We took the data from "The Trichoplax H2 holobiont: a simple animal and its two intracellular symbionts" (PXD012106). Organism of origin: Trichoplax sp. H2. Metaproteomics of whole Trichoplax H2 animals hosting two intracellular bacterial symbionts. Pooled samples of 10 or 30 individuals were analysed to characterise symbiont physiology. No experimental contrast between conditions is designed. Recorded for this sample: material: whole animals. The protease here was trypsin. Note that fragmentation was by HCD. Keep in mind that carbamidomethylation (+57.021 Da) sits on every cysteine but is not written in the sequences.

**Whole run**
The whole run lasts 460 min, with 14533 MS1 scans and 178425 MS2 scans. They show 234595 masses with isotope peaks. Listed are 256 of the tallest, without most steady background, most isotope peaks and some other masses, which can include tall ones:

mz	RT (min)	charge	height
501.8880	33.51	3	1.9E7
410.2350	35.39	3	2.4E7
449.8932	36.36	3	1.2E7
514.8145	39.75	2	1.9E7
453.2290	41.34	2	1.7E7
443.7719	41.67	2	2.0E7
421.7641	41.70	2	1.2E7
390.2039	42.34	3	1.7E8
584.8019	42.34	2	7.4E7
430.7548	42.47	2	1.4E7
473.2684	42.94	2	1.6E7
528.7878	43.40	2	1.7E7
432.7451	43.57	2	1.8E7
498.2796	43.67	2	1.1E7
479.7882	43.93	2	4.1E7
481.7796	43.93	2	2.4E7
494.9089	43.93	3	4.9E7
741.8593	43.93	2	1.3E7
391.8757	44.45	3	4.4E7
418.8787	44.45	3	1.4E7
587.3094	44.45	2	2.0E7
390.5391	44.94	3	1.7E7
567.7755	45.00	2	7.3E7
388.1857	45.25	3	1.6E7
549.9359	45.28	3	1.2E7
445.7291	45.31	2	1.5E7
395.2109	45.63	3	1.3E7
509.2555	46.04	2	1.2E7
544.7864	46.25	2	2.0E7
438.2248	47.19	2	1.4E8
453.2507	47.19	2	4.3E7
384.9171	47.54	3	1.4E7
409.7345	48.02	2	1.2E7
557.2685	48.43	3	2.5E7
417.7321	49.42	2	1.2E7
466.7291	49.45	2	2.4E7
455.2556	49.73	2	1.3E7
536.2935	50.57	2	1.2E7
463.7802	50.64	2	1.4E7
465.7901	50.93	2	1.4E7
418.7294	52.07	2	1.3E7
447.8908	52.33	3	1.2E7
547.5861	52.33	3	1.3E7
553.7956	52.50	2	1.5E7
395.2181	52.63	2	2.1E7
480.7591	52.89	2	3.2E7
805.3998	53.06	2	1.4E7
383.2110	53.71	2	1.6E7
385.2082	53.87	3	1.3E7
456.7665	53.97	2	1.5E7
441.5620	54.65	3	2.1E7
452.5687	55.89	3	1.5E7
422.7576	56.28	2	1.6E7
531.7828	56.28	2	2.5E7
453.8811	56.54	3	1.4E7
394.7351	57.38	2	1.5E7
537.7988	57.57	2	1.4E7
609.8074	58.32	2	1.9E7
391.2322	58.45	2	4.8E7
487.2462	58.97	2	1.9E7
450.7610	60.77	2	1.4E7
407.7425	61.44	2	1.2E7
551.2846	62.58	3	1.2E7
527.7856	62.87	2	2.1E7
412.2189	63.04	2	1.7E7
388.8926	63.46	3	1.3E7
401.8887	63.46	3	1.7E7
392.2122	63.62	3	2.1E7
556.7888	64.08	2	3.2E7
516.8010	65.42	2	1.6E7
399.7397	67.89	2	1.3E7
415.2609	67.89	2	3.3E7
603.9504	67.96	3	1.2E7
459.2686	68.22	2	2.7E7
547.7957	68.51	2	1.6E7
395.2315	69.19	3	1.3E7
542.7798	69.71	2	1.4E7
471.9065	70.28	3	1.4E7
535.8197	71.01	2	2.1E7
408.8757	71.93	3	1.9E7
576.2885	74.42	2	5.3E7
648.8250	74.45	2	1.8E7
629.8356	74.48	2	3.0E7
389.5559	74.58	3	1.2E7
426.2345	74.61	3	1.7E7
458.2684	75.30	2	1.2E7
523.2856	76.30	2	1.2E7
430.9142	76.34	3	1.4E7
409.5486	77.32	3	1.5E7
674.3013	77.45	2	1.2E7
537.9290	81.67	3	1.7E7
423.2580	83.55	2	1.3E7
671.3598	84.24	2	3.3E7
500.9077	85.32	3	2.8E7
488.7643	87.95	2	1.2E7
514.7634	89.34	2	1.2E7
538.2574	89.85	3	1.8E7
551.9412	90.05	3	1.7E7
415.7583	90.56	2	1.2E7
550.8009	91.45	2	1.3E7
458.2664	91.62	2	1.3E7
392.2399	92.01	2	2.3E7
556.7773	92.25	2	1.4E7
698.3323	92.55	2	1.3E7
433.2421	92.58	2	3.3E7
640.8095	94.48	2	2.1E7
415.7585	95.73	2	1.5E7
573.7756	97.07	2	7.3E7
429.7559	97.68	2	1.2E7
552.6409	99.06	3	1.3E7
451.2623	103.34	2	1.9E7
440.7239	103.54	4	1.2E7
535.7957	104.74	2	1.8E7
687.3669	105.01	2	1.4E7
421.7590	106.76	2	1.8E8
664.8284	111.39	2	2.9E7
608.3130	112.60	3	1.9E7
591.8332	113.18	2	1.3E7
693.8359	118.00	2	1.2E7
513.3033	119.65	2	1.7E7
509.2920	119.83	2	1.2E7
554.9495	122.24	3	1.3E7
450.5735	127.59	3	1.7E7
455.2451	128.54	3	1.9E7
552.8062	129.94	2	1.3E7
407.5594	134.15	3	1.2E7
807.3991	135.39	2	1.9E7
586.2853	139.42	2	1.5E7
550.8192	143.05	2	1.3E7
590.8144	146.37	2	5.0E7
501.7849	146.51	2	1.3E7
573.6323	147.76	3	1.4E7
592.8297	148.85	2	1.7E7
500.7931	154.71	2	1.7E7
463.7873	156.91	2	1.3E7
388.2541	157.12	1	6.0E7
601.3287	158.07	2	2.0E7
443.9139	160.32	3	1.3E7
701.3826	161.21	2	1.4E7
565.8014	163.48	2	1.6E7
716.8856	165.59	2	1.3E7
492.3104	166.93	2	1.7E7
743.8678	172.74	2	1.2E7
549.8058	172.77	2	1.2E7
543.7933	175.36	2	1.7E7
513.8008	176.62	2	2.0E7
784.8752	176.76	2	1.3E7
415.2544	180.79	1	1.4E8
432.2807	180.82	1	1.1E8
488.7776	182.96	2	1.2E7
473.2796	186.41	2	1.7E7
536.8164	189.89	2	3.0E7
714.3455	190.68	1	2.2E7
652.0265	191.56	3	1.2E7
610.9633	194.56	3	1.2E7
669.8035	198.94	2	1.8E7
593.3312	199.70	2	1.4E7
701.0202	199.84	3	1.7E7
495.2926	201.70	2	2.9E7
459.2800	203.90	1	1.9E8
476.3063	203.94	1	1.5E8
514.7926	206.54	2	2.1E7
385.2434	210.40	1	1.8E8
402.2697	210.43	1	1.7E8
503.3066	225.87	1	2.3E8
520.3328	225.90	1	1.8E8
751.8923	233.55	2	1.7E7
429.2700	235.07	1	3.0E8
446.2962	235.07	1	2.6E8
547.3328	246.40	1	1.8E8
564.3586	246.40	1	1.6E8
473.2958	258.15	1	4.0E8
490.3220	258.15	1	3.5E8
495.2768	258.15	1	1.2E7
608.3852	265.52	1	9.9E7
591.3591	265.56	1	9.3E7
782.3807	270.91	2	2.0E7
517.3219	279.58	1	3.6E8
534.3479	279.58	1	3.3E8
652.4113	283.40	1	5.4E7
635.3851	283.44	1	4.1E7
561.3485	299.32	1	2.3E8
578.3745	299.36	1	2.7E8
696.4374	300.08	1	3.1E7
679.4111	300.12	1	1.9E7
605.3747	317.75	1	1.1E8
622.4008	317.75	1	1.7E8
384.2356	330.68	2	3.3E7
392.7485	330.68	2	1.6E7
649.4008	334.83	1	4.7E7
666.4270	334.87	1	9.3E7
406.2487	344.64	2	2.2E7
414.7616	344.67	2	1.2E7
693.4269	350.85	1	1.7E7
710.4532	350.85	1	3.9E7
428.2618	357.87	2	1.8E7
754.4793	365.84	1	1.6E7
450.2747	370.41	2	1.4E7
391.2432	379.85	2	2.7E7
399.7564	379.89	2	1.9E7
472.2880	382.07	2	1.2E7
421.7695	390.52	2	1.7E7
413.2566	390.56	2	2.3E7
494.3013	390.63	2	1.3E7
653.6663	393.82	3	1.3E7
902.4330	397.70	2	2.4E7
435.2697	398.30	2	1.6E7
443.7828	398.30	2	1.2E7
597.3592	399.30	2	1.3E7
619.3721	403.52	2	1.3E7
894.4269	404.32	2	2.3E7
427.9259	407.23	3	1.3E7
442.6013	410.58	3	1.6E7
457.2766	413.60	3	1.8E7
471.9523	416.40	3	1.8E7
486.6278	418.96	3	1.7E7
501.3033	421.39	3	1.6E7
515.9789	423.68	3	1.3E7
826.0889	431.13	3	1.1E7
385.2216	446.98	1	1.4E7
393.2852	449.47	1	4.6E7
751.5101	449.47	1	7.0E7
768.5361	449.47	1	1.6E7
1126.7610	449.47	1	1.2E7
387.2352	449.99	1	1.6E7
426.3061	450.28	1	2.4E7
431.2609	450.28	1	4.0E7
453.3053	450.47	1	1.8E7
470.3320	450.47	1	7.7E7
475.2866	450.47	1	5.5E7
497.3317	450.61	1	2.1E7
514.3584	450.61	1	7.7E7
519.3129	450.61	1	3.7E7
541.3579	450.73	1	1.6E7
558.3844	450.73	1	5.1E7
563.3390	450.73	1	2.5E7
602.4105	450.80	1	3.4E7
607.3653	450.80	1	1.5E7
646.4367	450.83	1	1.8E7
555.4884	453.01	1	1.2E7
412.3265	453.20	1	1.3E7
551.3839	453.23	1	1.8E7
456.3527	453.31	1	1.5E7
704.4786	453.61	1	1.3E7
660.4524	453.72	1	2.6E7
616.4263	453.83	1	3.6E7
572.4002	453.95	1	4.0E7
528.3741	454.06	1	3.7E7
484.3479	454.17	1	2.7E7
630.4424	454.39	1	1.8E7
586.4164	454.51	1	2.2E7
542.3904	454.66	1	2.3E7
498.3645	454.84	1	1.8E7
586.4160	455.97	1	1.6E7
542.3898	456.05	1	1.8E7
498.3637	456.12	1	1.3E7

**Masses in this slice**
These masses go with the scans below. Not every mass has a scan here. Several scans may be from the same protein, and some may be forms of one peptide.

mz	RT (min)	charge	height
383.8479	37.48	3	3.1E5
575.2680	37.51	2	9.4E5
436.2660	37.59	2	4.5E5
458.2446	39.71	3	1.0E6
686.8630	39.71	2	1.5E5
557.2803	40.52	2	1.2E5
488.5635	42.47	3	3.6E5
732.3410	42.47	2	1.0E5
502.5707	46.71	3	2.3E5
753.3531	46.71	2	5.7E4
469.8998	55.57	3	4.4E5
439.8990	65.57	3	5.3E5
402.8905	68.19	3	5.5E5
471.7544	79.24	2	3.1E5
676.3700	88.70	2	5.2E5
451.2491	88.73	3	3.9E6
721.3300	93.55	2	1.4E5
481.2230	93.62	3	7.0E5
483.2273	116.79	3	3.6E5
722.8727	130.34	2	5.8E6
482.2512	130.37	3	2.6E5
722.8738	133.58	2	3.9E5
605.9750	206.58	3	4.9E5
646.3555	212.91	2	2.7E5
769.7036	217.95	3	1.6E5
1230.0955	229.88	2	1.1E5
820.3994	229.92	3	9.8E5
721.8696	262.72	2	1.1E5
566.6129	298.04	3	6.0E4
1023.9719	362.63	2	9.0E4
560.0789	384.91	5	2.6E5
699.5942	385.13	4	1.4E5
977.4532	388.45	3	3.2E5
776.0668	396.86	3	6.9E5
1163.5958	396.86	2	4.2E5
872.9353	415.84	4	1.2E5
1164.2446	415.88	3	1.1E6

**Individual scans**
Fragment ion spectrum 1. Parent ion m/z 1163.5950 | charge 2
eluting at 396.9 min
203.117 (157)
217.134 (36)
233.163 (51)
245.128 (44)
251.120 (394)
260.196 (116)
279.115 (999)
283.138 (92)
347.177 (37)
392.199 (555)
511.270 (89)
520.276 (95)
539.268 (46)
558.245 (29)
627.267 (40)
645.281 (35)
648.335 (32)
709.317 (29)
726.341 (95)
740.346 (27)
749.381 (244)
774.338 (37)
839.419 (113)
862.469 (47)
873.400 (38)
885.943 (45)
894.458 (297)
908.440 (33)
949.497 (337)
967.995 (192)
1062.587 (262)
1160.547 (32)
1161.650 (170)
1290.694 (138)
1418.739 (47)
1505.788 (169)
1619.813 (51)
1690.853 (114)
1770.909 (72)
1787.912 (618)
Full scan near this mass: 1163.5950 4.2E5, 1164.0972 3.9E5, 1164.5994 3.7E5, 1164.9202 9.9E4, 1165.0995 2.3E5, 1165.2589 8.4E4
Putative IDs:
1) FMIFPANSQEVISITQMEIK | 99%
Matched peaks: 260.196: y2 | 520.276: y4 | 648.335: y5 | 749.381: y6 | 862.469: y7 | 949.497: y8 | 1062.587: y9 | 1161.650: y10 | 1290.694: y11 | 1418.739: y12 | 1505.788: y13 | 1619.813: y14 | 1690.853: y15 | 1787.912: y16 | 894.458: y16²⁺ | 967.995: y17²⁺ | 279.115: b2 | 392.199: b3 | 539.268: b4 | 908.440: b8 | 1770.909: y16-NH3 | 885.943: y16-NH3²⁺ | 251.120: a2 | 511.270: a4 | 217.134: FP-CO internal | 245.128: FP internal | 283.138: PAN internal | 627.267: PANSQE internal

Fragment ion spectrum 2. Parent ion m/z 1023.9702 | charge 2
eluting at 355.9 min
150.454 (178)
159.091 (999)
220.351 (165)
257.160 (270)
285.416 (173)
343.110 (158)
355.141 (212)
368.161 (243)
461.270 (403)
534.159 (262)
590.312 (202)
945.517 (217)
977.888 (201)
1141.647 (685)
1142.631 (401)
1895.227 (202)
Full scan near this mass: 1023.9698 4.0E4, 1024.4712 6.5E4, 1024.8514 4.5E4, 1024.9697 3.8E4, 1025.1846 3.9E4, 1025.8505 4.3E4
Putative IDs:
1) EGWCEEDPVEILESVQK | 90%
Matched peaks: 461.270: y4 | 590.312: y5 | 945.517: y8 | 1141.647: y10 | 257.160: y2-H2O | 355.141: b3-H2O | 159.091: imm. W

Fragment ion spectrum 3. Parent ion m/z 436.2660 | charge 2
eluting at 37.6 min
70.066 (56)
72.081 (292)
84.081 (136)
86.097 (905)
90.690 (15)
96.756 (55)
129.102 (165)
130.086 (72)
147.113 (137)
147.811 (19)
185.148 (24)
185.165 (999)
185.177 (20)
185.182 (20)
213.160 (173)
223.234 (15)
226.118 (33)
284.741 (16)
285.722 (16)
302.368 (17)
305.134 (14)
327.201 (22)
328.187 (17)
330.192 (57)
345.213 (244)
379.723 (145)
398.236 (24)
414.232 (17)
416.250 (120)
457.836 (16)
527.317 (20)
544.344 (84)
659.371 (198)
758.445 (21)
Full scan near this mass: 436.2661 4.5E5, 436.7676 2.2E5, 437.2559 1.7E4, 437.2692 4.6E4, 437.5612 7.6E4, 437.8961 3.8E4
Putative IDs:
1) LVDKAPTK | 99%
Matched peaks: 147.113: y1 | 345.213: y3 | 416.250: y4 | 544.344: y5 | 659.371: y6 | 330.192: y6²⁺ | 758.445: y7 | 379.723: y7²⁺ | 213.160: b2 | 328.187: b3 | 527.317: b5 | 129.102: y1-H2O | 130.086: y1-NH3 | 327.201: y3-H2O | 398.236: y4-H2O | 185.165: a2 | 414.232: VDKA internal | 70.066: imm. P | 72.081: imm. V | 84.081: imm. K-NH3 | 86.097: imm. L/I

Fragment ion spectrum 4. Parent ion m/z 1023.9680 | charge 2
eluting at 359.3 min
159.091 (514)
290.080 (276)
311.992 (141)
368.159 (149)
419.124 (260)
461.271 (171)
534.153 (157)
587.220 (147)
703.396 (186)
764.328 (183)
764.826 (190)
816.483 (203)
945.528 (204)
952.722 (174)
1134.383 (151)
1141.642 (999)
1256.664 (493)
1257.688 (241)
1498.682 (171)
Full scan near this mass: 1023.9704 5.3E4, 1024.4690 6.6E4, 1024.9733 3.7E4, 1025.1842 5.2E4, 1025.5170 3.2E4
Same precursor as scan 2, but 3 min later. Recurring here: that scan's y4, y8 and y10.
Putative IDs:
1) EGWCEEDPVEILESVQK | 90%
Matched peaks: 461.271: y4 | 703.396: y6 | 816.483: y7 | 945.528: y8 | 1141.642: y10 | 1256.664: y11 | 290.080: CE internal | 419.124: CEE internal | 159.091: imm. W

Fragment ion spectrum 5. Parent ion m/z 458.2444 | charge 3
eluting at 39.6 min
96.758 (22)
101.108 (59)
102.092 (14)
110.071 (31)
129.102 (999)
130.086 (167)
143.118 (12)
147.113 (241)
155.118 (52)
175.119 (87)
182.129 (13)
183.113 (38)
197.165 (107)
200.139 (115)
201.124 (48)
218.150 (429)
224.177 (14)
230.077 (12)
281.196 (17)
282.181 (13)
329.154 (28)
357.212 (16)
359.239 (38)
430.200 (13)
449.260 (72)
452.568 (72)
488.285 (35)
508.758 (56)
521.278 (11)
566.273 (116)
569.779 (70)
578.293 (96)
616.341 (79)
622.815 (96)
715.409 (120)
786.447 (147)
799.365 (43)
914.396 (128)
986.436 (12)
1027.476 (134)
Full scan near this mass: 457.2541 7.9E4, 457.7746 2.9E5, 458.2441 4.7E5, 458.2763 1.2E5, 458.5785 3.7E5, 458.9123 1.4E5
Putative IDs:
1) KIDNDRLANDAK | 90%
Matched peaks: 147.113: y1 | 218.150: y2 | 508.758: y9²⁺ | 566.273: y10²⁺ | 622.815: y11²⁺ | 357.212: b3 | 578.293: b10²⁺ | 129.102: y1-H2O | 130.086: y1-NH3 | 201.124: y2-NH3 | 224.177: b2-H2O | 569.779: b10-NH3²⁺ | 101.108: a1 | 452.568: p-NH3³⁺
Probably mixed in: KAVQEAIR [z=2] - 175.119: y1 | 200.139: b2 | 359.239: y3 | 488.285: y4 | 616.341: y5 | 715.409: y6 | 786.447: y7

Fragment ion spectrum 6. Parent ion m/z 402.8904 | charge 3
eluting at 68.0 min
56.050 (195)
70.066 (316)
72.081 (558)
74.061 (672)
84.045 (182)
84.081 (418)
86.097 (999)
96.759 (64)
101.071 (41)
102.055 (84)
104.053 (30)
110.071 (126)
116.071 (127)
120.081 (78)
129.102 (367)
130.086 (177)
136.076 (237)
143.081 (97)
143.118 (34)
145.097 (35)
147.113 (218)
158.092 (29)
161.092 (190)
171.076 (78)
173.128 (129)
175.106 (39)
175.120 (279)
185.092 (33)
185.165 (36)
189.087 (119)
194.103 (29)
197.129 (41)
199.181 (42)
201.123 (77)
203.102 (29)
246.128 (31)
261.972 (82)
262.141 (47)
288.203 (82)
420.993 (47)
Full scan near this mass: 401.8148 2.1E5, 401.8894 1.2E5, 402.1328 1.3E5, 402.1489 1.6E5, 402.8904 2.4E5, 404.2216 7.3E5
Putative IDs:
1) TSTTVDKLVDK | 80%
Matched peaks: 147.113: y1 | 74.061: y1²⁺ | 262.141: y2 | 189.087: b2 | 129.102: y1-H2O | 130.086: y1-NH3 | 171.076: b2-H2O | 161.092: a2 | 173.128: TV-CO internal | 175.106: TT-CO internal | 185.092: TT-H2O internal | 201.123: TV internal | 203.102: TT internal | 72.081: imm. V | 84.081: imm. K-NH3 | 86.097: imm. L/I

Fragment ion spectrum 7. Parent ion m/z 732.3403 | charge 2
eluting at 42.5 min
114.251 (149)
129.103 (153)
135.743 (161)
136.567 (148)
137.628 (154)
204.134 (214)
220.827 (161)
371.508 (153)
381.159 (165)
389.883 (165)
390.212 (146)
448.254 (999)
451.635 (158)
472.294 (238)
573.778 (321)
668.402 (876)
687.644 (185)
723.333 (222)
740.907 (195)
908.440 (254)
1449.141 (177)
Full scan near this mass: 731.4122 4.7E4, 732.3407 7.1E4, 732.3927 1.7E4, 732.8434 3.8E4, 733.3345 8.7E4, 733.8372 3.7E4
Putative IDs:
1) STEHTTSSGQPFGK | 90%
Matched peaks: 204.134: y2 | 448.254: y4 | 908.440: y9 | 573.778: y11²⁺ | 129.103: y1-H2O | 723.333: p-H2O²⁺

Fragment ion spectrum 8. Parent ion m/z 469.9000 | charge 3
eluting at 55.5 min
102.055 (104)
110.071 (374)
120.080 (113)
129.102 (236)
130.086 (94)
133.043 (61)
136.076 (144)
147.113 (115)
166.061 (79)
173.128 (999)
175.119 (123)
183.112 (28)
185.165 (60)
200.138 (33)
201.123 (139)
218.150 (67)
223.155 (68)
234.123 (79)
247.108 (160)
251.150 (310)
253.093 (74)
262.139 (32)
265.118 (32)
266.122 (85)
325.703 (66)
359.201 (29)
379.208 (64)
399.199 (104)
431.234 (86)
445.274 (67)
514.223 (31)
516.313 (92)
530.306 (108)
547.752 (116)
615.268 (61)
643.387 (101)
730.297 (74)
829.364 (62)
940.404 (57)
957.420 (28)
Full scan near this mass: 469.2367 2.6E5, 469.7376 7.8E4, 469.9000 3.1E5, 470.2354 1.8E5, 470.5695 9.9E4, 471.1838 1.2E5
Putative IDs:
1) SLLHQVDTDHDK | 99%
Matched peaks: 147.113: y1 | 262.139: y2 | 399.199: y3 | 514.223: y4 | 615.268: y5 | 730.297: y6 | 829.364: y7 | 957.420: y8 | 547.752: y9²⁺ | 201.123: b2 | 129.102: y1-H2O | 130.086: y1-NH3 | 940.404: y8-NH3 | 183.112: b2-H2O | 173.128: a2 | 223.155: LH-CO internal | 251.150: LH internal | 253.093: DH internal | 266.122: HQ internal | 379.208: LHQ internal | 110.071: imm. H

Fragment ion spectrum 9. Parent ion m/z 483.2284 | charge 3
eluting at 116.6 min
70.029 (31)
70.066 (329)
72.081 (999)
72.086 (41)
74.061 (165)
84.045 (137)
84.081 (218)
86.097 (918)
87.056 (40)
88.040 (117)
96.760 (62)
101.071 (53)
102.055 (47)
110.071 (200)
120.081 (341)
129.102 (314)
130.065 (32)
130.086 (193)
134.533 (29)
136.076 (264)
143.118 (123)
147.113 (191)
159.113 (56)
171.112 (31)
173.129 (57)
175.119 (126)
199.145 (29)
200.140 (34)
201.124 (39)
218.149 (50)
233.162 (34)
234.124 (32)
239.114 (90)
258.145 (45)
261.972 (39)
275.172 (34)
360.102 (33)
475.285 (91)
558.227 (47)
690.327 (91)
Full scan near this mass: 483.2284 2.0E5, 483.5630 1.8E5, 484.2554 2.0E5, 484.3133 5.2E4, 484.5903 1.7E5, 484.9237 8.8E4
Putative IDs:
1) HTFGDTVDEDIAK | 90%
Matched peaks: 147.113: y1 | 74.061: y1²⁺ | 218.149: y2 | 690.327: y6 | 239.114: b2 | 558.227: b5 | 129.102: y1-H2O | 130.086: y1-NH3 | 200.140: y2-H2O | 201.124: y2-NH3 | 360.102: DED internal | 72.081: imm. V | 84.045: imm. E-H2O | 84.081: imm. K-NH3 | 86.097: imm. L/I | 88.040: imm. D | 102.055: imm. E | 110.071: imm. H | 120.081: imm. F

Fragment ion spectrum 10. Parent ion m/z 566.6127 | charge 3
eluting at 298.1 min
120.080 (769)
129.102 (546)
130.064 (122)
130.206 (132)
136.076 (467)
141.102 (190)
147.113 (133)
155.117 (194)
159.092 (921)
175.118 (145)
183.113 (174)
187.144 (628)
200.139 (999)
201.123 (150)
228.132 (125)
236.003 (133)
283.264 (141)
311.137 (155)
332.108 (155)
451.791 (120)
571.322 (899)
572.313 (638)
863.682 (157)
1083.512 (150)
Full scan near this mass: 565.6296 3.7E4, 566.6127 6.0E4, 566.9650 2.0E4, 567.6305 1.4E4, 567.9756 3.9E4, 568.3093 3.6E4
Putative IDs: not identified

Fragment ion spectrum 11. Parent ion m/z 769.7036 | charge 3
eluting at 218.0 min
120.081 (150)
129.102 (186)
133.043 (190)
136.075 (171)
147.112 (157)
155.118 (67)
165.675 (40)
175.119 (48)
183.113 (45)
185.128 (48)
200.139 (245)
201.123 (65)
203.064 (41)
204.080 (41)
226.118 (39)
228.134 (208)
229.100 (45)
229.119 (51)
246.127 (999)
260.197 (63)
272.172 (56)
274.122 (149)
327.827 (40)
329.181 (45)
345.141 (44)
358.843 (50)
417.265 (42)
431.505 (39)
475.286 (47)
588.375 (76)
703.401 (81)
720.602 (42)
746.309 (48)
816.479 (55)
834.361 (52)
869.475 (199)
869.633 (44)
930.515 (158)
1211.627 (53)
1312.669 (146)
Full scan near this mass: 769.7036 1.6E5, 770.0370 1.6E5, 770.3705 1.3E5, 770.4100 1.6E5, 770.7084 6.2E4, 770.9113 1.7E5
Putative IDs:
1) CISDAADKCNELNIDLSQIK | 90%
Matched peaks: 147.112: y1 | 260.197: y2 | 475.286: y4 | 588.375: y5 | 703.401: y6 | 816.479: y7 | 930.515: y8 | 274.122: b2 | 746.309: b13²⁺ | 129.102: y1-H2O | 133.043: a1 | 246.127: a2 | 183.113: IS-H2O internal | 200.139: LN-CO internal | 201.123: IS internal | 203.064: SD internal | 228.134: LN internal | 229.119: ID internal | 329.181: LSQ internal | 345.141: SDAA internal

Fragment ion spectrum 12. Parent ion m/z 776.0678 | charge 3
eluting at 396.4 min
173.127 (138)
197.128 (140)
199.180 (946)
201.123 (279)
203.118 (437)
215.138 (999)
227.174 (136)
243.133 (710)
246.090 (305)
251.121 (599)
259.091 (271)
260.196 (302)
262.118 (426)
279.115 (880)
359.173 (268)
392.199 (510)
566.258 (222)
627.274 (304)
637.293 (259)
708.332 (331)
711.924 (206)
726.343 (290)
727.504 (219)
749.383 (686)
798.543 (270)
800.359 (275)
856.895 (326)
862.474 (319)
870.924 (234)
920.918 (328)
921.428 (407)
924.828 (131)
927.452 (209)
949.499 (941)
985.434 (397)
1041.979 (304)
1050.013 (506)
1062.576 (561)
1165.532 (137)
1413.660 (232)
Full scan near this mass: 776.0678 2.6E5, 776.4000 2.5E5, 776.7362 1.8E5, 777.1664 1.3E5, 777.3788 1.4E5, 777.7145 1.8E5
The same neutral mass as scan 1, in a different charge state. The peaks in common include scan 1's b2, b3, y2, y6, y7, y8 and y9.
Putative IDs:
1) FMIFPANSQEVISITQMEIK | 90%
Matched peaks: 260.196: y2 | 749.383: y6 | 862.474: y7 | 949.499: y8 | 1062.576: y9 | 279.115: b2 | 392.199: b3 | 1165.532: b10 | 251.121: a2 | 627.274: PANSQE internal

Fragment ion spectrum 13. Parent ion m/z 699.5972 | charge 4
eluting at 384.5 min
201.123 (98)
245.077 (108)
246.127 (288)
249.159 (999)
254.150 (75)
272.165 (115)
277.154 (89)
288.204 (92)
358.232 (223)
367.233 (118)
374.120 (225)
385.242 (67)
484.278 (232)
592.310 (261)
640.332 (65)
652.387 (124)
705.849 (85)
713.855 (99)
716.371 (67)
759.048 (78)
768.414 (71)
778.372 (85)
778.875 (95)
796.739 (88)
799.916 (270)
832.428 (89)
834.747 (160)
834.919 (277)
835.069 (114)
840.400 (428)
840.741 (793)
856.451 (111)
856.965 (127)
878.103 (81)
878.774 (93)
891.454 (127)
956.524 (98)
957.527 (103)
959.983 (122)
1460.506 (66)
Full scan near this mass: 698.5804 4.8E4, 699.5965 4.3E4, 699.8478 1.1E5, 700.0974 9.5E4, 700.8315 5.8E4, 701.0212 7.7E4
Putative IDs:
1) YIDEEVQHLLEGADTDHDGRLTIR | 99%
Matched peaks: 288.204: y2 | 358.232: y6²⁺ | 484.278: y8²⁺ | 592.310: y10²⁺ | 778.372: y14²⁺ | 834.919: y15²⁺ | 891.454: y16²⁺ | 959.983: y17²⁺ | 640.332: y17³⁺ | 759.048: y20³⁺ | 840.400: y22³⁺ | 878.103: y23³⁺ | 277.154: b2 | 713.855: b12²⁺ | 249.159: a2 | 245.077: DE internal | 374.120: DEE internal | 778.875: y14²⁺+i | 840.741: y22³⁺+i

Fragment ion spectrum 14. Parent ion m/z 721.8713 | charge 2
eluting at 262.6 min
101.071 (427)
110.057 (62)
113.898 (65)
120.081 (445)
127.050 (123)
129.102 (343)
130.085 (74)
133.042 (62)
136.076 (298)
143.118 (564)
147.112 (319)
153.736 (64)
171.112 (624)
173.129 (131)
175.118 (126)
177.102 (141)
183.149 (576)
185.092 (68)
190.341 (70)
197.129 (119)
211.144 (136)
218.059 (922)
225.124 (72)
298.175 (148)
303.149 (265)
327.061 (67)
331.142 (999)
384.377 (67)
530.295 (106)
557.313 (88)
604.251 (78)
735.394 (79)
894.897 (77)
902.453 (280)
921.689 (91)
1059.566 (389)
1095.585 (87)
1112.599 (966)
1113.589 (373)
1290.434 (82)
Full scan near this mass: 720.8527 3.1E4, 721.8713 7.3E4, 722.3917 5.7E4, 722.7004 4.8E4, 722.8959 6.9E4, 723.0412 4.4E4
Putative IDs:
1) CGLPISTYFSAVK | 90%
Matched peaks: 147.112: y1 | 902.453: y8 | 1112.599: y10 | 218.059: b2 | 331.142: b3 | 129.102: y1-H2O | 130.085: y1-NH3 | 133.042: a1 | 303.149: a3 | 143.118: GL-CO internal | 171.112: GL internal | 183.149: LP-CO internal | 211.144: LP internal | 298.175: PIS internal | 120.081: imm. F | 136.076: imm. Y

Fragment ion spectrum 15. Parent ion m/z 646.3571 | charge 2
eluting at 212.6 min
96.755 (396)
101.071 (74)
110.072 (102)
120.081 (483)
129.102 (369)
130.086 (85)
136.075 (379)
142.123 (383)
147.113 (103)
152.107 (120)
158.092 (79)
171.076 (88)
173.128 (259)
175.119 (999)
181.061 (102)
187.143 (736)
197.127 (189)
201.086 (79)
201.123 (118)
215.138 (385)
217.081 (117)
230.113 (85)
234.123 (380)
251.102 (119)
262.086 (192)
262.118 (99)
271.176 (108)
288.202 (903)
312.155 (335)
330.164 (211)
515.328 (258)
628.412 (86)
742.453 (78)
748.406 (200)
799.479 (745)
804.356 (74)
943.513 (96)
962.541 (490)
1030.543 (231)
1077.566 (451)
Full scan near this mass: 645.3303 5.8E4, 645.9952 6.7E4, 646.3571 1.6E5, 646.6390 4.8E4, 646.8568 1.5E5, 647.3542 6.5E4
Putative IDs:
1) LTDYGNLNILR | 99%
Matched peaks: 175.119: y1 | 288.202: y2 | 515.328: y4 | 628.412: y5 | 742.453: y6 | 799.479: y7 | 962.541: y8 | 1077.566: y9 | 215.138: b2 | 330.164: b3 | 158.092: y1-NH3 | 271.176: y2-NH3 | 197.127: b2-H2O | 312.155: b3-H2O | 187.143: a2 | 217.081: TD internal | 136.075: imm. Y

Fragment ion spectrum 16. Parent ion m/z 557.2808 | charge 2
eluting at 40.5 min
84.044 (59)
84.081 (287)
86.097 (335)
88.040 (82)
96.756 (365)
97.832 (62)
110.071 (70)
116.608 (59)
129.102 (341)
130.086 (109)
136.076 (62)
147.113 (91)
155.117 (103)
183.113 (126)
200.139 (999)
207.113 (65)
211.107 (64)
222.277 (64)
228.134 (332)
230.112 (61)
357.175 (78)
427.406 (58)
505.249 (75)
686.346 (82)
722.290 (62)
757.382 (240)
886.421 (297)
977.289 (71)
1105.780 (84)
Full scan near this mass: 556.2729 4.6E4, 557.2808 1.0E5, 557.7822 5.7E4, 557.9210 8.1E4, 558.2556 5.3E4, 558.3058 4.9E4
Putative IDs:
1) NLEATHDSVK | 90%
Matched peaks: 147.113: y1 | 686.346: y6 | 757.382: y7 | 886.421: y8 | 228.134: b2 | 357.175: b3 | 129.102: y1-H2O | 130.086: y1-NH3 | 211.107: b2-NH3 | 200.139: a2 | 84.044: imm. E-H2O | 84.081: imm. K-NH3 | 86.097: imm. L/I | 88.040: imm. D | 110.071: imm. H

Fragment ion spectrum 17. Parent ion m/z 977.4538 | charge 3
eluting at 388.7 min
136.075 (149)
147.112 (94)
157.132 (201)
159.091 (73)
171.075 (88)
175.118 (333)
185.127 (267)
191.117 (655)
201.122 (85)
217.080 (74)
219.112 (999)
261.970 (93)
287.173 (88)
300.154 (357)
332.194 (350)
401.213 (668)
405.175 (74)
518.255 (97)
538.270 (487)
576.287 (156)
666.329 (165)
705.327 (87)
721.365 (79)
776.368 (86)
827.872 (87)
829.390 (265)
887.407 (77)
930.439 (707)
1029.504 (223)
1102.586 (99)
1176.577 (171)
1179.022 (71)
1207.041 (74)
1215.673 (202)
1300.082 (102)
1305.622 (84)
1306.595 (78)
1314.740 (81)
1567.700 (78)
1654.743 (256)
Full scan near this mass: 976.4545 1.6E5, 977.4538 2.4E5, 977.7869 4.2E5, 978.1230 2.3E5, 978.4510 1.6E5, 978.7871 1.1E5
Putative IDs:
1) FALADIDNSESLSFDEFVTYQHPER | 99%
Matched peaks: 175.118: y1 | 401.213: y3 | 538.270: y4 | 666.329: y5 | 829.390: y6 | 930.439: y7 | 1029.504: y8 | 1176.577: y9 | 1305.622: y10 | 1567.700: y12 | 1654.743: y13 | 827.872: y13²⁺ | 1207.041: y20²⁺ | 1300.082: y22²⁺ | 219.112: b2 | 332.194: b3 | 518.255: b5 | 191.117: a2 | 157.132: AL-CO internal | 185.127: AL internal | 201.122: SL internal | 217.080: SE internal | 300.154: LAD internal | 136.075: imm. Y

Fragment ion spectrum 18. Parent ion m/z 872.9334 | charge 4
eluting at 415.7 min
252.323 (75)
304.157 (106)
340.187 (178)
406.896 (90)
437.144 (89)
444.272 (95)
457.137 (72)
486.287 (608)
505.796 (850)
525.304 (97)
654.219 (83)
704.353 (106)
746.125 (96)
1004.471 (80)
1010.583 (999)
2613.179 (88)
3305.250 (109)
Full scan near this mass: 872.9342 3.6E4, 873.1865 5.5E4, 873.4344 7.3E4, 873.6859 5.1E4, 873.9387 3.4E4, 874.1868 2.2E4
Putative IDs:
1) TMLMNIATQEWDPELCEFLGVPQSVLPEIK | 60%
Matched peaks: 486.287: y4 | 1010.583: y9 | 505.796: y9²⁺ | 704.353: b6 | 1004.471: b9 | 340.187: PEL internal | 437.144: CEF internal | 525.304: PQSVL internal

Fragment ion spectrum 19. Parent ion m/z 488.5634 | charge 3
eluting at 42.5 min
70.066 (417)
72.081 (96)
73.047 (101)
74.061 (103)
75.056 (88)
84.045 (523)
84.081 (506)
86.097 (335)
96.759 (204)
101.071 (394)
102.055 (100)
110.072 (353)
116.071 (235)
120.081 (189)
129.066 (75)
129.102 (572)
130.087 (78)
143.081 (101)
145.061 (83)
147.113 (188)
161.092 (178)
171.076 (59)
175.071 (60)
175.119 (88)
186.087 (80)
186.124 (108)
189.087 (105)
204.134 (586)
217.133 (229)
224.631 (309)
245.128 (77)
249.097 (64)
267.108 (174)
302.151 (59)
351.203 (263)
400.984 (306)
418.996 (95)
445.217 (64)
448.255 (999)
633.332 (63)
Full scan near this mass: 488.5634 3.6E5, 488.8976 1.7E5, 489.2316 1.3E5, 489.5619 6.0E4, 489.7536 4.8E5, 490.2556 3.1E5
Putative IDs:
1) STEHTTSSGQPFGK | 90%
Matched peaks: 147.113: y1 | 74.061: y1²⁺ | 204.134: y2 | 351.203: y3 | 448.255: y4 | 224.631: y4²⁺ | 633.332: y6 | 189.087: b2 | 129.102: y1-H2O | 130.087: y1-NH3 | 186.124: y2-H2O | 171.076: b2-H2O | 161.092: a2 | 145.061: SG internal | 175.071: SS internal | 186.087: GQ internal | 217.133: PF-CO internal | 245.128: PF internal | 249.097: EH-H2O internal | 267.108: EH internal | 302.151: PFG internal | 70.066: imm. P | 84.045: imm. E-H2O | 84.081: imm. K-NH3 | 101.071: imm. Q | 102.055: imm. E | 110.072: imm. H | 120.081: imm. F

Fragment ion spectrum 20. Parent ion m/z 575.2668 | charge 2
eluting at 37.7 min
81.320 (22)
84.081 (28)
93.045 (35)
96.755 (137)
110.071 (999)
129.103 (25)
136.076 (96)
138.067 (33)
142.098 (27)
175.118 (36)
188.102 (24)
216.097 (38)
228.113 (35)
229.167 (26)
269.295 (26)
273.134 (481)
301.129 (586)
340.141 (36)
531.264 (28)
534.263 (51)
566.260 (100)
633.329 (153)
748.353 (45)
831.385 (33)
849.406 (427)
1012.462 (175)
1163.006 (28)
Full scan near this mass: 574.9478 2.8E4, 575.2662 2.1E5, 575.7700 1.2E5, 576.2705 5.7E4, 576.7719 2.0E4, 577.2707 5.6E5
Putative IDs:
1) HYTDVSNASR | 99%
Matched peaks: 175.118: y1 | 534.263: y5 | 633.329: y6 | 748.353: y7 | 849.406: y8 | 1012.462: y9 | 301.129: b2 | 831.385: y8-H2O | 273.134: a2 | 566.260: p-H2O²⁺ | 110.071: imm. H | 136.076: imm. Y

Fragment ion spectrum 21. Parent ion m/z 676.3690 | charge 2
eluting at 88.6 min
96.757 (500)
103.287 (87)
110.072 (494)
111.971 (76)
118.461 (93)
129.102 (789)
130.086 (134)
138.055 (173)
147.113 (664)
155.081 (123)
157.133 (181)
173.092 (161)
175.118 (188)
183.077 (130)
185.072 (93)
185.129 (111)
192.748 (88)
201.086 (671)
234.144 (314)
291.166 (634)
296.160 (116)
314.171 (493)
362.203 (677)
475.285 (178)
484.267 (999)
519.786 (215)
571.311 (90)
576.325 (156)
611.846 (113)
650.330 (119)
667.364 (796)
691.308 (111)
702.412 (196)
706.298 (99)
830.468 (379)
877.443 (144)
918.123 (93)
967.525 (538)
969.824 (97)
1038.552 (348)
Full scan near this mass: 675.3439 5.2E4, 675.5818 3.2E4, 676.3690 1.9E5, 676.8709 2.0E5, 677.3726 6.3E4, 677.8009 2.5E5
Putative IDs:
1) EALAHQNLLAGSK | 99%
Matched peaks: 147.113: y1 | 234.144: y2 | 291.166: y3 | 362.203: y4 | 475.285: y5 | 702.412: y7 | 830.468: y8 | 967.525: y9 | 484.267: y9²⁺ | 1038.552: y10 | 519.786: y10²⁺ | 576.325: y11²⁺ | 611.846: y12²⁺ | 201.086: b2 | 314.171: b3 | 650.330: b6 | 877.443: b8 | 129.102: y1-H2O | 130.086: y1-NH3 | 183.077: b2-H2O | 296.160: b3-H2O | 173.092: a2 | 667.364: p-H2O²⁺ | 157.133: AL-CO internal | 185.129: AL internal | 110.072: imm. H

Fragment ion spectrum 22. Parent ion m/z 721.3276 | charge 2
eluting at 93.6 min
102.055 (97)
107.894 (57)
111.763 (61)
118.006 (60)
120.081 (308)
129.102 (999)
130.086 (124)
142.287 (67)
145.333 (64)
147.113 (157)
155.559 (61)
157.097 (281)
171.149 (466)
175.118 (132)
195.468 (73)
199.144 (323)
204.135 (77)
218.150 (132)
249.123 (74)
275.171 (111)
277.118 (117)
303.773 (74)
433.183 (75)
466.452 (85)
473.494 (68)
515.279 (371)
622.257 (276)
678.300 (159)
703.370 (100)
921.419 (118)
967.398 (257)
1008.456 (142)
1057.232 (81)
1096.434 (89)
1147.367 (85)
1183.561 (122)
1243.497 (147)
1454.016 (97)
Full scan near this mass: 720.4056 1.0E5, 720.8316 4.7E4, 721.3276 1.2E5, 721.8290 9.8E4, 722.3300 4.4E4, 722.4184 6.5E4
Putative IDs:
1) VVFEEMDDDKSK | 90%
Matched peaks: 147.113: y1 | 967.398: y8 | 1096.434: y9 | 1243.497: y10 | 622.257: y10²⁺ | 199.144: b2 | 129.102: y1-H2O | 130.086: y1-NH3 | 171.149: a2 | 102.055: imm. E | 120.081: imm. F

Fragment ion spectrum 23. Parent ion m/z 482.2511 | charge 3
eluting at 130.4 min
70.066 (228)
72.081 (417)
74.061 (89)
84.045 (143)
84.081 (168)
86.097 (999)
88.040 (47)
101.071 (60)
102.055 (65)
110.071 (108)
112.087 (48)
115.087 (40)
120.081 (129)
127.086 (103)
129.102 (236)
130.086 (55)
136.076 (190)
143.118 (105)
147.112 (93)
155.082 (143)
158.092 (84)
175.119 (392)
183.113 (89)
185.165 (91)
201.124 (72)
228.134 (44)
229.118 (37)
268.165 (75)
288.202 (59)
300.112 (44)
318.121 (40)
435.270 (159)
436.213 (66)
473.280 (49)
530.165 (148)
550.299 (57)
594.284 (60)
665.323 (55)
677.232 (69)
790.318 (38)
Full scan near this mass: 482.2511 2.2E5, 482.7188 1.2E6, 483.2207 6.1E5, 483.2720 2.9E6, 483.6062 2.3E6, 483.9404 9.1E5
Putative IDs:
1) GPLVGAIDQGTSSSR | 90%
Matched peaks: 175.119: y1 | 436.213: y4 | 594.284: y6 | 155.082: b2 | 268.165: b3 | 158.092: y1-NH3 | 127.086: a2 | 201.124: ID-CO internal | 228.134: VGA internal | 229.118: ID internal | 70.066: imm. P | 72.081: imm. V | 74.061: imm. T | 84.045: imm. Q-NH3 | 86.097: imm. L/I | 88.040: imm. D | 101.071: imm. Q | 112.087: imm. R-NH3

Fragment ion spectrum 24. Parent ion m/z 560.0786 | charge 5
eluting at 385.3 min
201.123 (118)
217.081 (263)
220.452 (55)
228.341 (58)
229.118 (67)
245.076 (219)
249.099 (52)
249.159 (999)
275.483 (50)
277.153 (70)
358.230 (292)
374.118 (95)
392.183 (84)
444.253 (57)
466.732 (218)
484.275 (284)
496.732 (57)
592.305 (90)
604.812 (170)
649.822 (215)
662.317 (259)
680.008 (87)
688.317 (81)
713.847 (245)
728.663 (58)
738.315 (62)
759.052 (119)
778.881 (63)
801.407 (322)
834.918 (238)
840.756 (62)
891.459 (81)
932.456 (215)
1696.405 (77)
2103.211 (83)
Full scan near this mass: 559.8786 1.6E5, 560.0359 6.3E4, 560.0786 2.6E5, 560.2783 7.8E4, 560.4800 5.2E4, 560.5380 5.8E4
Putative IDs:
1) YIDEEVQHLLEGADTDHDGRLTIR via the M+1 peak | 90%
Matched peaks: 358.230: y6²⁺ | 484.275: y8²⁺ | 592.305: y10²⁺ | 649.822: y11²⁺ | 834.918: y15²⁺ | 891.459: y16²⁺ | 759.052: y20³⁺ | 277.153: b2 | 392.183: b3 | 713.847: b12²⁺ | 249.159: a2 | 932.456: p³⁺ | 201.123: ID-CO internal | 217.081: DT internal | 229.118: ID internal | 245.076: DE internal | 374.118: DEE internal

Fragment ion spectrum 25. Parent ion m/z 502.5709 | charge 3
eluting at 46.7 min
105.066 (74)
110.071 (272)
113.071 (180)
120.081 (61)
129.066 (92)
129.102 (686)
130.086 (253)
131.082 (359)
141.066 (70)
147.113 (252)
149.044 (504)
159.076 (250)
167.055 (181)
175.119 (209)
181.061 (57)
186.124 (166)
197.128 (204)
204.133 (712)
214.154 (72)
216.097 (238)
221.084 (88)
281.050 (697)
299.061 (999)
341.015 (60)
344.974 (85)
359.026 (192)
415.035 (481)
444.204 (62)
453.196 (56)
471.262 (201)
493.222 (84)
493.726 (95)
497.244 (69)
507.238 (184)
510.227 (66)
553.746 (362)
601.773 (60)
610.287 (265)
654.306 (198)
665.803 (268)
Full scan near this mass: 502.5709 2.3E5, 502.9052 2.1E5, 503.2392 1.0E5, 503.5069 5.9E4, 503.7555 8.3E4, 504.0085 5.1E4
Putative IDs:
1) ASQLSNNHFSSEGK | 99%
Matched peaks: 147.113: y1 | 204.133: y2 | 507.238: y5 | 654.306: y6 | 510.227: y9²⁺ | 553.746: y10²⁺ | 610.287: y11²⁺ | 159.076: b2 | 129.102: y1-H2O | 130.086: y1-NH3 | 186.124: y2-H2O | 444.204: y8-H2O²⁺ | 601.773: y11-NH3²⁺ | 665.803: y12-NH3²⁺ | 141.066: b2-H2O | 131.082: a2 | 110.071: imm. H | 120.081: imm. F

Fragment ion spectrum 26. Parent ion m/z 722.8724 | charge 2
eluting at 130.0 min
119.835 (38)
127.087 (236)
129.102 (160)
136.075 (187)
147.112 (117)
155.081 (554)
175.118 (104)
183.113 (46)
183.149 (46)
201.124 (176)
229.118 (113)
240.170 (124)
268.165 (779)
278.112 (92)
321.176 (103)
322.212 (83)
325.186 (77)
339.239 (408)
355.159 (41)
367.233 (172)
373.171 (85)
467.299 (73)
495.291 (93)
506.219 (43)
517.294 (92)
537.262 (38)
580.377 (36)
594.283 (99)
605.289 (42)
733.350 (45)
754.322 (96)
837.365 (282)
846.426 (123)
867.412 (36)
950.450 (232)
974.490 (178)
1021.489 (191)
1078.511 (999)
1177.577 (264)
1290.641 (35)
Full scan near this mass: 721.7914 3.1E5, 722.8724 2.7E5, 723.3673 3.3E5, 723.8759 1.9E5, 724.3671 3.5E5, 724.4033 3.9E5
Same neutral mass as scan 23, at another charge and at about the same time. Shared peaks include that scan's b2, b3, y1 and y6.
Putative IDs:
1) GPLVGAIDQGTSSSR | 99%
Matched peaks: 175.118: y1 | 537.262: y5 | 594.283: y6 | 837.365: y8 | 950.450: y9 | 1021.489: y10 | 1078.511: y11 | 1177.577: y12 | 155.081: b2 | 268.165: b3 | 367.233: b4 | 495.291: b6 | 127.087: a2 | 240.170: a3 | 339.239: a4 | 467.299: a6 | 201.124: ID-CO internal | 229.118: ID internal
Probably mixed in: VGDTVQLQVDSER [z=2] - 373.171: b4 | 506.219: y4 | 605.289: y5 | 733.350: y6 | 846.426: y7 | 974.490: y8

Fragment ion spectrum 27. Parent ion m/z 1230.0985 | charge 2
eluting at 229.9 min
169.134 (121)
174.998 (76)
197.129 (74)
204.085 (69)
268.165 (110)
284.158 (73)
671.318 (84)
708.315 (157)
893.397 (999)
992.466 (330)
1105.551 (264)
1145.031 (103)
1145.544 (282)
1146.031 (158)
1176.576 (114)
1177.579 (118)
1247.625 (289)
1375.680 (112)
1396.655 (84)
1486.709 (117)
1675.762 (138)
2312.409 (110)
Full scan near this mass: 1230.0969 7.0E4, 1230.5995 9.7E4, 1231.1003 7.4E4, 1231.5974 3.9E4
Putative IDs:
1) GIPVSGCLGDQQAALVGQCCLQK | 99%
Matched peaks: 708.315: y5 | 893.397: y7 | 992.466: y8 | 1105.551: y9 | 1176.576: y10 | 1247.625: y11 | 1375.680: y12 | 1675.762: y15 | 1145.031: y21²⁺ | 268.165: b3 | 671.318: b7 | 1486.709: y13-NH3 | 169.134: PV-CO internal | 197.129: PV internal | 284.158: PVS internal | 1177.579: y10+i

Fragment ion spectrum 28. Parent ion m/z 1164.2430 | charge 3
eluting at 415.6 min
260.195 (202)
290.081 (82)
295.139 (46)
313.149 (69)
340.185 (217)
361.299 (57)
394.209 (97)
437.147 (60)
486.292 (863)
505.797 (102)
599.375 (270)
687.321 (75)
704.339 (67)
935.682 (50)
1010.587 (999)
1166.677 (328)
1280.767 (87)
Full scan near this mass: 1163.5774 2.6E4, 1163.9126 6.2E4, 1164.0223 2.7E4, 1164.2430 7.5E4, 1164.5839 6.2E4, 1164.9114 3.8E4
Putative IDs:
1) TMLMNIATQEWDPELCEFLGVPQSVLPEIK via the M+2 peak | 55%
Matched peaks: 260.195: y2 | 486.292: y4 | 599.375: y5 | 1010.587: y9 | 505.797: y9²⁺ | 1166.677: y11 | 687.321: b6-NH3 | 290.081: CE internal | 295.139: PQS-H2O internal | 313.149: PQS internal | 340.185: PEL internal | 437.147: CEF internal

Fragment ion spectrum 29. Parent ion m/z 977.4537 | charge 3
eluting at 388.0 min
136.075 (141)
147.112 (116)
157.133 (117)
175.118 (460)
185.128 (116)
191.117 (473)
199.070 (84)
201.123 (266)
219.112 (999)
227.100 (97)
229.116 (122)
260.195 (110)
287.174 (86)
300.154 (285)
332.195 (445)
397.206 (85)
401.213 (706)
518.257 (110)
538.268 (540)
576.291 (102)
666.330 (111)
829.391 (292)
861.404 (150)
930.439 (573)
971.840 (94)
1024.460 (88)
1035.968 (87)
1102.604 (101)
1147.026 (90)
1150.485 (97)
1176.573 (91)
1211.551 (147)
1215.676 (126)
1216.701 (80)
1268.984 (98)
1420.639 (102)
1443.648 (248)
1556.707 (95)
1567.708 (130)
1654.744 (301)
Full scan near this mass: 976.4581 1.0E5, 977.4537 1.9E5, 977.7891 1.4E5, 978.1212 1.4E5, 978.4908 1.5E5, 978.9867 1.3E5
The same precursor as scan 17. Shared peaks include scan 17's y3, y4, y5, y6, y7, y9, y12 and y13.
Putative IDs:
1) FALADIDNSESLSFDEFVTYQHPER | 99%
Matched peaks: 175.118: y1 | 401.213: y3 | 538.268: y4 | 666.330: y5 | 829.391: y6 | 930.439: y7 | 1176.573: y9 | 1420.639: y11 | 1567.708: y12 | 1654.744: y13 | 1035.968: y17²⁺ | 219.112: b2 | 332.195: b3 | 518.257: b5 | 191.117: a2 | 157.133: AL-CO internal | 185.128: AL internal | 201.123: SL internal | 227.100: PE internal | 229.116: DI internal | 300.154: LAD internal | 136.075: imm. Y

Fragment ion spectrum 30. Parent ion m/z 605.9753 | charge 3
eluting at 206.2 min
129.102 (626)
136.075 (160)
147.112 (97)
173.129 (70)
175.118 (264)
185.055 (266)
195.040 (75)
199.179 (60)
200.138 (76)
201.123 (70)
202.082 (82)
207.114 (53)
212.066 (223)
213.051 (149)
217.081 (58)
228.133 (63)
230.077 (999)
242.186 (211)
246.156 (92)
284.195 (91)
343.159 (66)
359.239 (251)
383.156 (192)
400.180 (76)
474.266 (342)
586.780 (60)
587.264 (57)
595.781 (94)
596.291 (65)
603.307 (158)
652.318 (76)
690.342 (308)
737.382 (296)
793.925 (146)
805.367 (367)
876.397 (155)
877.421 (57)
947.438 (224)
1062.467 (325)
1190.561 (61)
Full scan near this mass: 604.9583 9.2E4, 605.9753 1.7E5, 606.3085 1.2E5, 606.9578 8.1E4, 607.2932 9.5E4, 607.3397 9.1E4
Putative IDs:
1) DNLGIIKDAADSEDLAR | 99%
Matched peaks: 175.118: y1 | 246.156: y2 | 359.239: y3 | 474.266: y4 | 603.307: y5 | 690.342: y6 | 805.367: y7 | 876.397: y8 | 947.438: y9 | 1062.467: y10 | 1190.561: y11 | 595.781: y11²⁺ | 652.318: y12²⁺ | 737.382: y14²⁺ | 793.925: y15²⁺ | 230.077: b2 | 343.159: b3 | 400.180: b4 | 586.780: y11-H2O²⁺ | 587.264: y11-NH3²⁺ | 212.066: b2-H2O | 213.051: b2-NH3 | 383.156: b4-NH3 | 202.082: a2 | 200.138: NL-CO internal | 217.081: SE internal | 228.133: NL internal | 242.186: IK internal | 284.195: LGI internal

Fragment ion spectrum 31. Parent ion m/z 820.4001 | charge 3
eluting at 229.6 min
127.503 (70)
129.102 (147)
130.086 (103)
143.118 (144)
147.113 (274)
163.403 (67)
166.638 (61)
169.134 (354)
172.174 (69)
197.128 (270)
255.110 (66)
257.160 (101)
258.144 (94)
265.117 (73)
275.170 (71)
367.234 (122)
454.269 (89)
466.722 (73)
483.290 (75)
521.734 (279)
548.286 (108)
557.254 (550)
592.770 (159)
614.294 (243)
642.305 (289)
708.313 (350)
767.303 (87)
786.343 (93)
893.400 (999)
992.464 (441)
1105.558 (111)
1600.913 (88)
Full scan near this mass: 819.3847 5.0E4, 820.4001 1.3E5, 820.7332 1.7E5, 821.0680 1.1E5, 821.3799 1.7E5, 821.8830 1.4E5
Same neutral mass as scan 27, in a different charge state and at about the same time. Shared peaks include that scan's y5, y7, y8 and y9.
Putative IDs:
1) GIPVSGCLGDQQAALVGQCCLQK | 90%
Matched peaks: 147.113: y1 | 275.170: y2 | 548.286: y4 | 708.313: y5 | 893.400: y7 | 992.464: y8 | 1105.558: y9 | 367.234: b4 | 454.269: b5 | 129.102: y1-H2O | 130.086: y1-NH3 | 257.160: y2-H2O | 258.144: y2-NH3 | 143.118: a2 | 169.134: PV-CO internal | 197.128: PV internal | 614.294: PVSGCL internal

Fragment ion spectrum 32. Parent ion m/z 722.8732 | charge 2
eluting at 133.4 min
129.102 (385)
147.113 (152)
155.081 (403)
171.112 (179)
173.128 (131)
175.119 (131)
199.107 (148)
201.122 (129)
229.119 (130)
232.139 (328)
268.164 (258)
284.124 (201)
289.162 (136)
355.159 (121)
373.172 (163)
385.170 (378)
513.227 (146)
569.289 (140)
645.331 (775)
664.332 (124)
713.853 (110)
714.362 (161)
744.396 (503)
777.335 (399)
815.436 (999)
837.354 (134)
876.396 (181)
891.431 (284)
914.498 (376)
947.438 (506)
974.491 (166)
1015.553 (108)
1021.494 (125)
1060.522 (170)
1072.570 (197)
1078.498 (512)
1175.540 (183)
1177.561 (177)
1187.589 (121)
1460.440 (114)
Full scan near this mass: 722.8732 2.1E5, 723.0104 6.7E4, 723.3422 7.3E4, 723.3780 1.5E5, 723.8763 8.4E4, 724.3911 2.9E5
Same neutral mass as scan 23, in a different charge state, but 3 min later. The peaks in common include scan 23's b2, b3 and y1.
Putative IDs:
1) GPLVGAIDQGTSSSR | 90%
Matched peaks: 175.119: y1 | 837.354: y8 | 1021.494: y10 | 1078.498: y11 | 1177.561: y12 | 155.081: b2 | 268.164: b3 | 1060.522: y11-H2O | 713.853: p-H2O²⁺ | 714.362: p-NH3²⁺

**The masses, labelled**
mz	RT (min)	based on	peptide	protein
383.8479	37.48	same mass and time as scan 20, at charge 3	HYTDVSNASR	Probable glycerol kinase (B3RIG4)
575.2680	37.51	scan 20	HYTDVSNASR	Probable glycerol kinase (B3RIG4)
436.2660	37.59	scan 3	LVDKAPTK	Probable glycerol kinase (B3RIG4)
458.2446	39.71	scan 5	KIDNDRLANDAK	Reticulocalbin-3 (B3RNM3)
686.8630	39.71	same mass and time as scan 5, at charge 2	KIDNDRLANDAK	Reticulocalbin-3 (B3RNM3)
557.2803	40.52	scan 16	NLEATHDSVK	Uncharacterized protein (B3S4D2)
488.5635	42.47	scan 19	STEHTTSSGQPFGK	Uncharacterized protein (B3S4D2)
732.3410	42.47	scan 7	STEHTTSSGQPFGK	Uncharacterized protein (B3S4D2)
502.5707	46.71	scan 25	ASQLSNNHFSSEGK	Uncharacterized protein (B3S4D2)
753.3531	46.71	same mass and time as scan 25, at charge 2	ASQLSNNHFSSEGK	Uncharacterized protein (B3S4D2)
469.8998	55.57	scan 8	SLLHQVDTDHDK	Reticulocalbin-3 (B3RNM3)
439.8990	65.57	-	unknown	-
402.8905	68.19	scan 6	TSTTVDKLVDK (uncertain)	Probable glycerol kinase (B3RIG4), if the peptide is right
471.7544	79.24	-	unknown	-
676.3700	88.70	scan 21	EALAHQNLLAGSK	Reticulocalbin-3 (B3RNM3)
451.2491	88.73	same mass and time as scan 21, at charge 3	EALAHQNLLAGSK	Reticulocalbin-3 (B3RNM3)
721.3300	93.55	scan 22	VVFEEMDDDKSK	Reticulocalbin-3 (B3RNM3)
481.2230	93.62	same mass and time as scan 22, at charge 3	VVFEEMDDDKSK	Reticulocalbin-3 (B3RNM3)
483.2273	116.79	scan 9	HTFGDTVDEDIAK	Reticulocalbin-3 (B3RNM3)
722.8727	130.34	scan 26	GPLVGAIDQGTSSSR	Probable glycerol kinase (B3RIG4)
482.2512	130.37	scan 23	GPLVGAIDQGTSSSR	Probable glycerol kinase (B3RIG4)
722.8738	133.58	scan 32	GPLVGAIDQGTSSSR	Probable glycerol kinase (B3RIG4)
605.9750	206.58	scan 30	DNLGIIKDAADSEDLAR	Probable glycerol kinase (B3RIG4)
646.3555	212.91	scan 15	LTDYGNLNILR	Reticulocalbin-3 (B3RNM3)
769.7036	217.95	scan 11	CISDAADKCNELNIDLSQIK	Probable glycerol kinase (B3RIG4)
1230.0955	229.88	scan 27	GIPVSGCLGDQQAALVGQCCLQK	Probable glycerol kinase (B3RIG4)
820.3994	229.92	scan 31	GIPVSGCLGDQQAALVGQCCLQK	Probable glycerol kinase (B3RIG4)
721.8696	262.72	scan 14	CGLPISTYFSAVK	Probable glycerol kinase (B3RIG4)
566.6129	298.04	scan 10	unknown	-
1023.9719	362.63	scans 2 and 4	EGWCEEDPVEILESVQK	Probable glycerol kinase (B3RIG4)
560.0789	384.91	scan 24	YIDEEVQHLLEGADTDHDGRLTIR via the M+1 peak	Reticulocalbin-3 (B3RNM3)
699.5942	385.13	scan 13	YIDEEVQHLLEGADTDHDGRLTIR	Reticulocalbin-3 (B3RNM3)
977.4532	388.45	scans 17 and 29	FALADIDNSESLSFDEFVTYQHPER	Reticulocalbin-3 (B3RNM3)
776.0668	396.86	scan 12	FMIFPANSQEVISITQMEIK	Probable glycerol kinase (B3RIG4)
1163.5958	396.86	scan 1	FMIFPANSQEVISITQMEIK	Probable glycerol kinase (B3RIG4)
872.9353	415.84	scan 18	TMLMNIATQEWDPELCEFLGVPQSVLPEIK (uncertain)	Probable glycerol kinase (B3RIG4), if the peptide is right
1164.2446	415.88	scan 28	TMLMNIATQEWDPELCEFLGVPQSVLPEIK via the M+2 peak (uncertain)	Probable glycerol kinase (B3RIG4), if the peptide is right

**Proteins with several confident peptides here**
- Scans 1, 2, 3, 4, 11, 12, 14, 20, 23, 26, 27, 30, 31 and 32: 9 peptides of Probable glycerol kinase (TRIADDRAFT_20207, B3RIG4, Trichoplax adhaerens). These scans cover residues 6-40, 46-82, 122-129, 138-150, 192-201, 247-269 and 331-347 of its 515 residues. Scans 6, 18 and 28 may belong here too.
- Scans 5, 8, 9, 13, 15, 17, 21, 22, 24 and 29: 8 peptides of Reticulocalbin-3 (TRIADDRAFT_37183, B3RNM3, Trichoplax adhaerens). These scans cover residues 84-95, 108-131, 141-153, 168-192 and 269-316 of its 319 residues.
- Scans 7, 16, 19 and 25: 3 peptides of Uncharacterized protein (TRIADDRAFT_59043, B3S4D2, Trichoplax adhaerens). These scans cover residues 135-148, 316-325 and 343-356 of its 485 residues.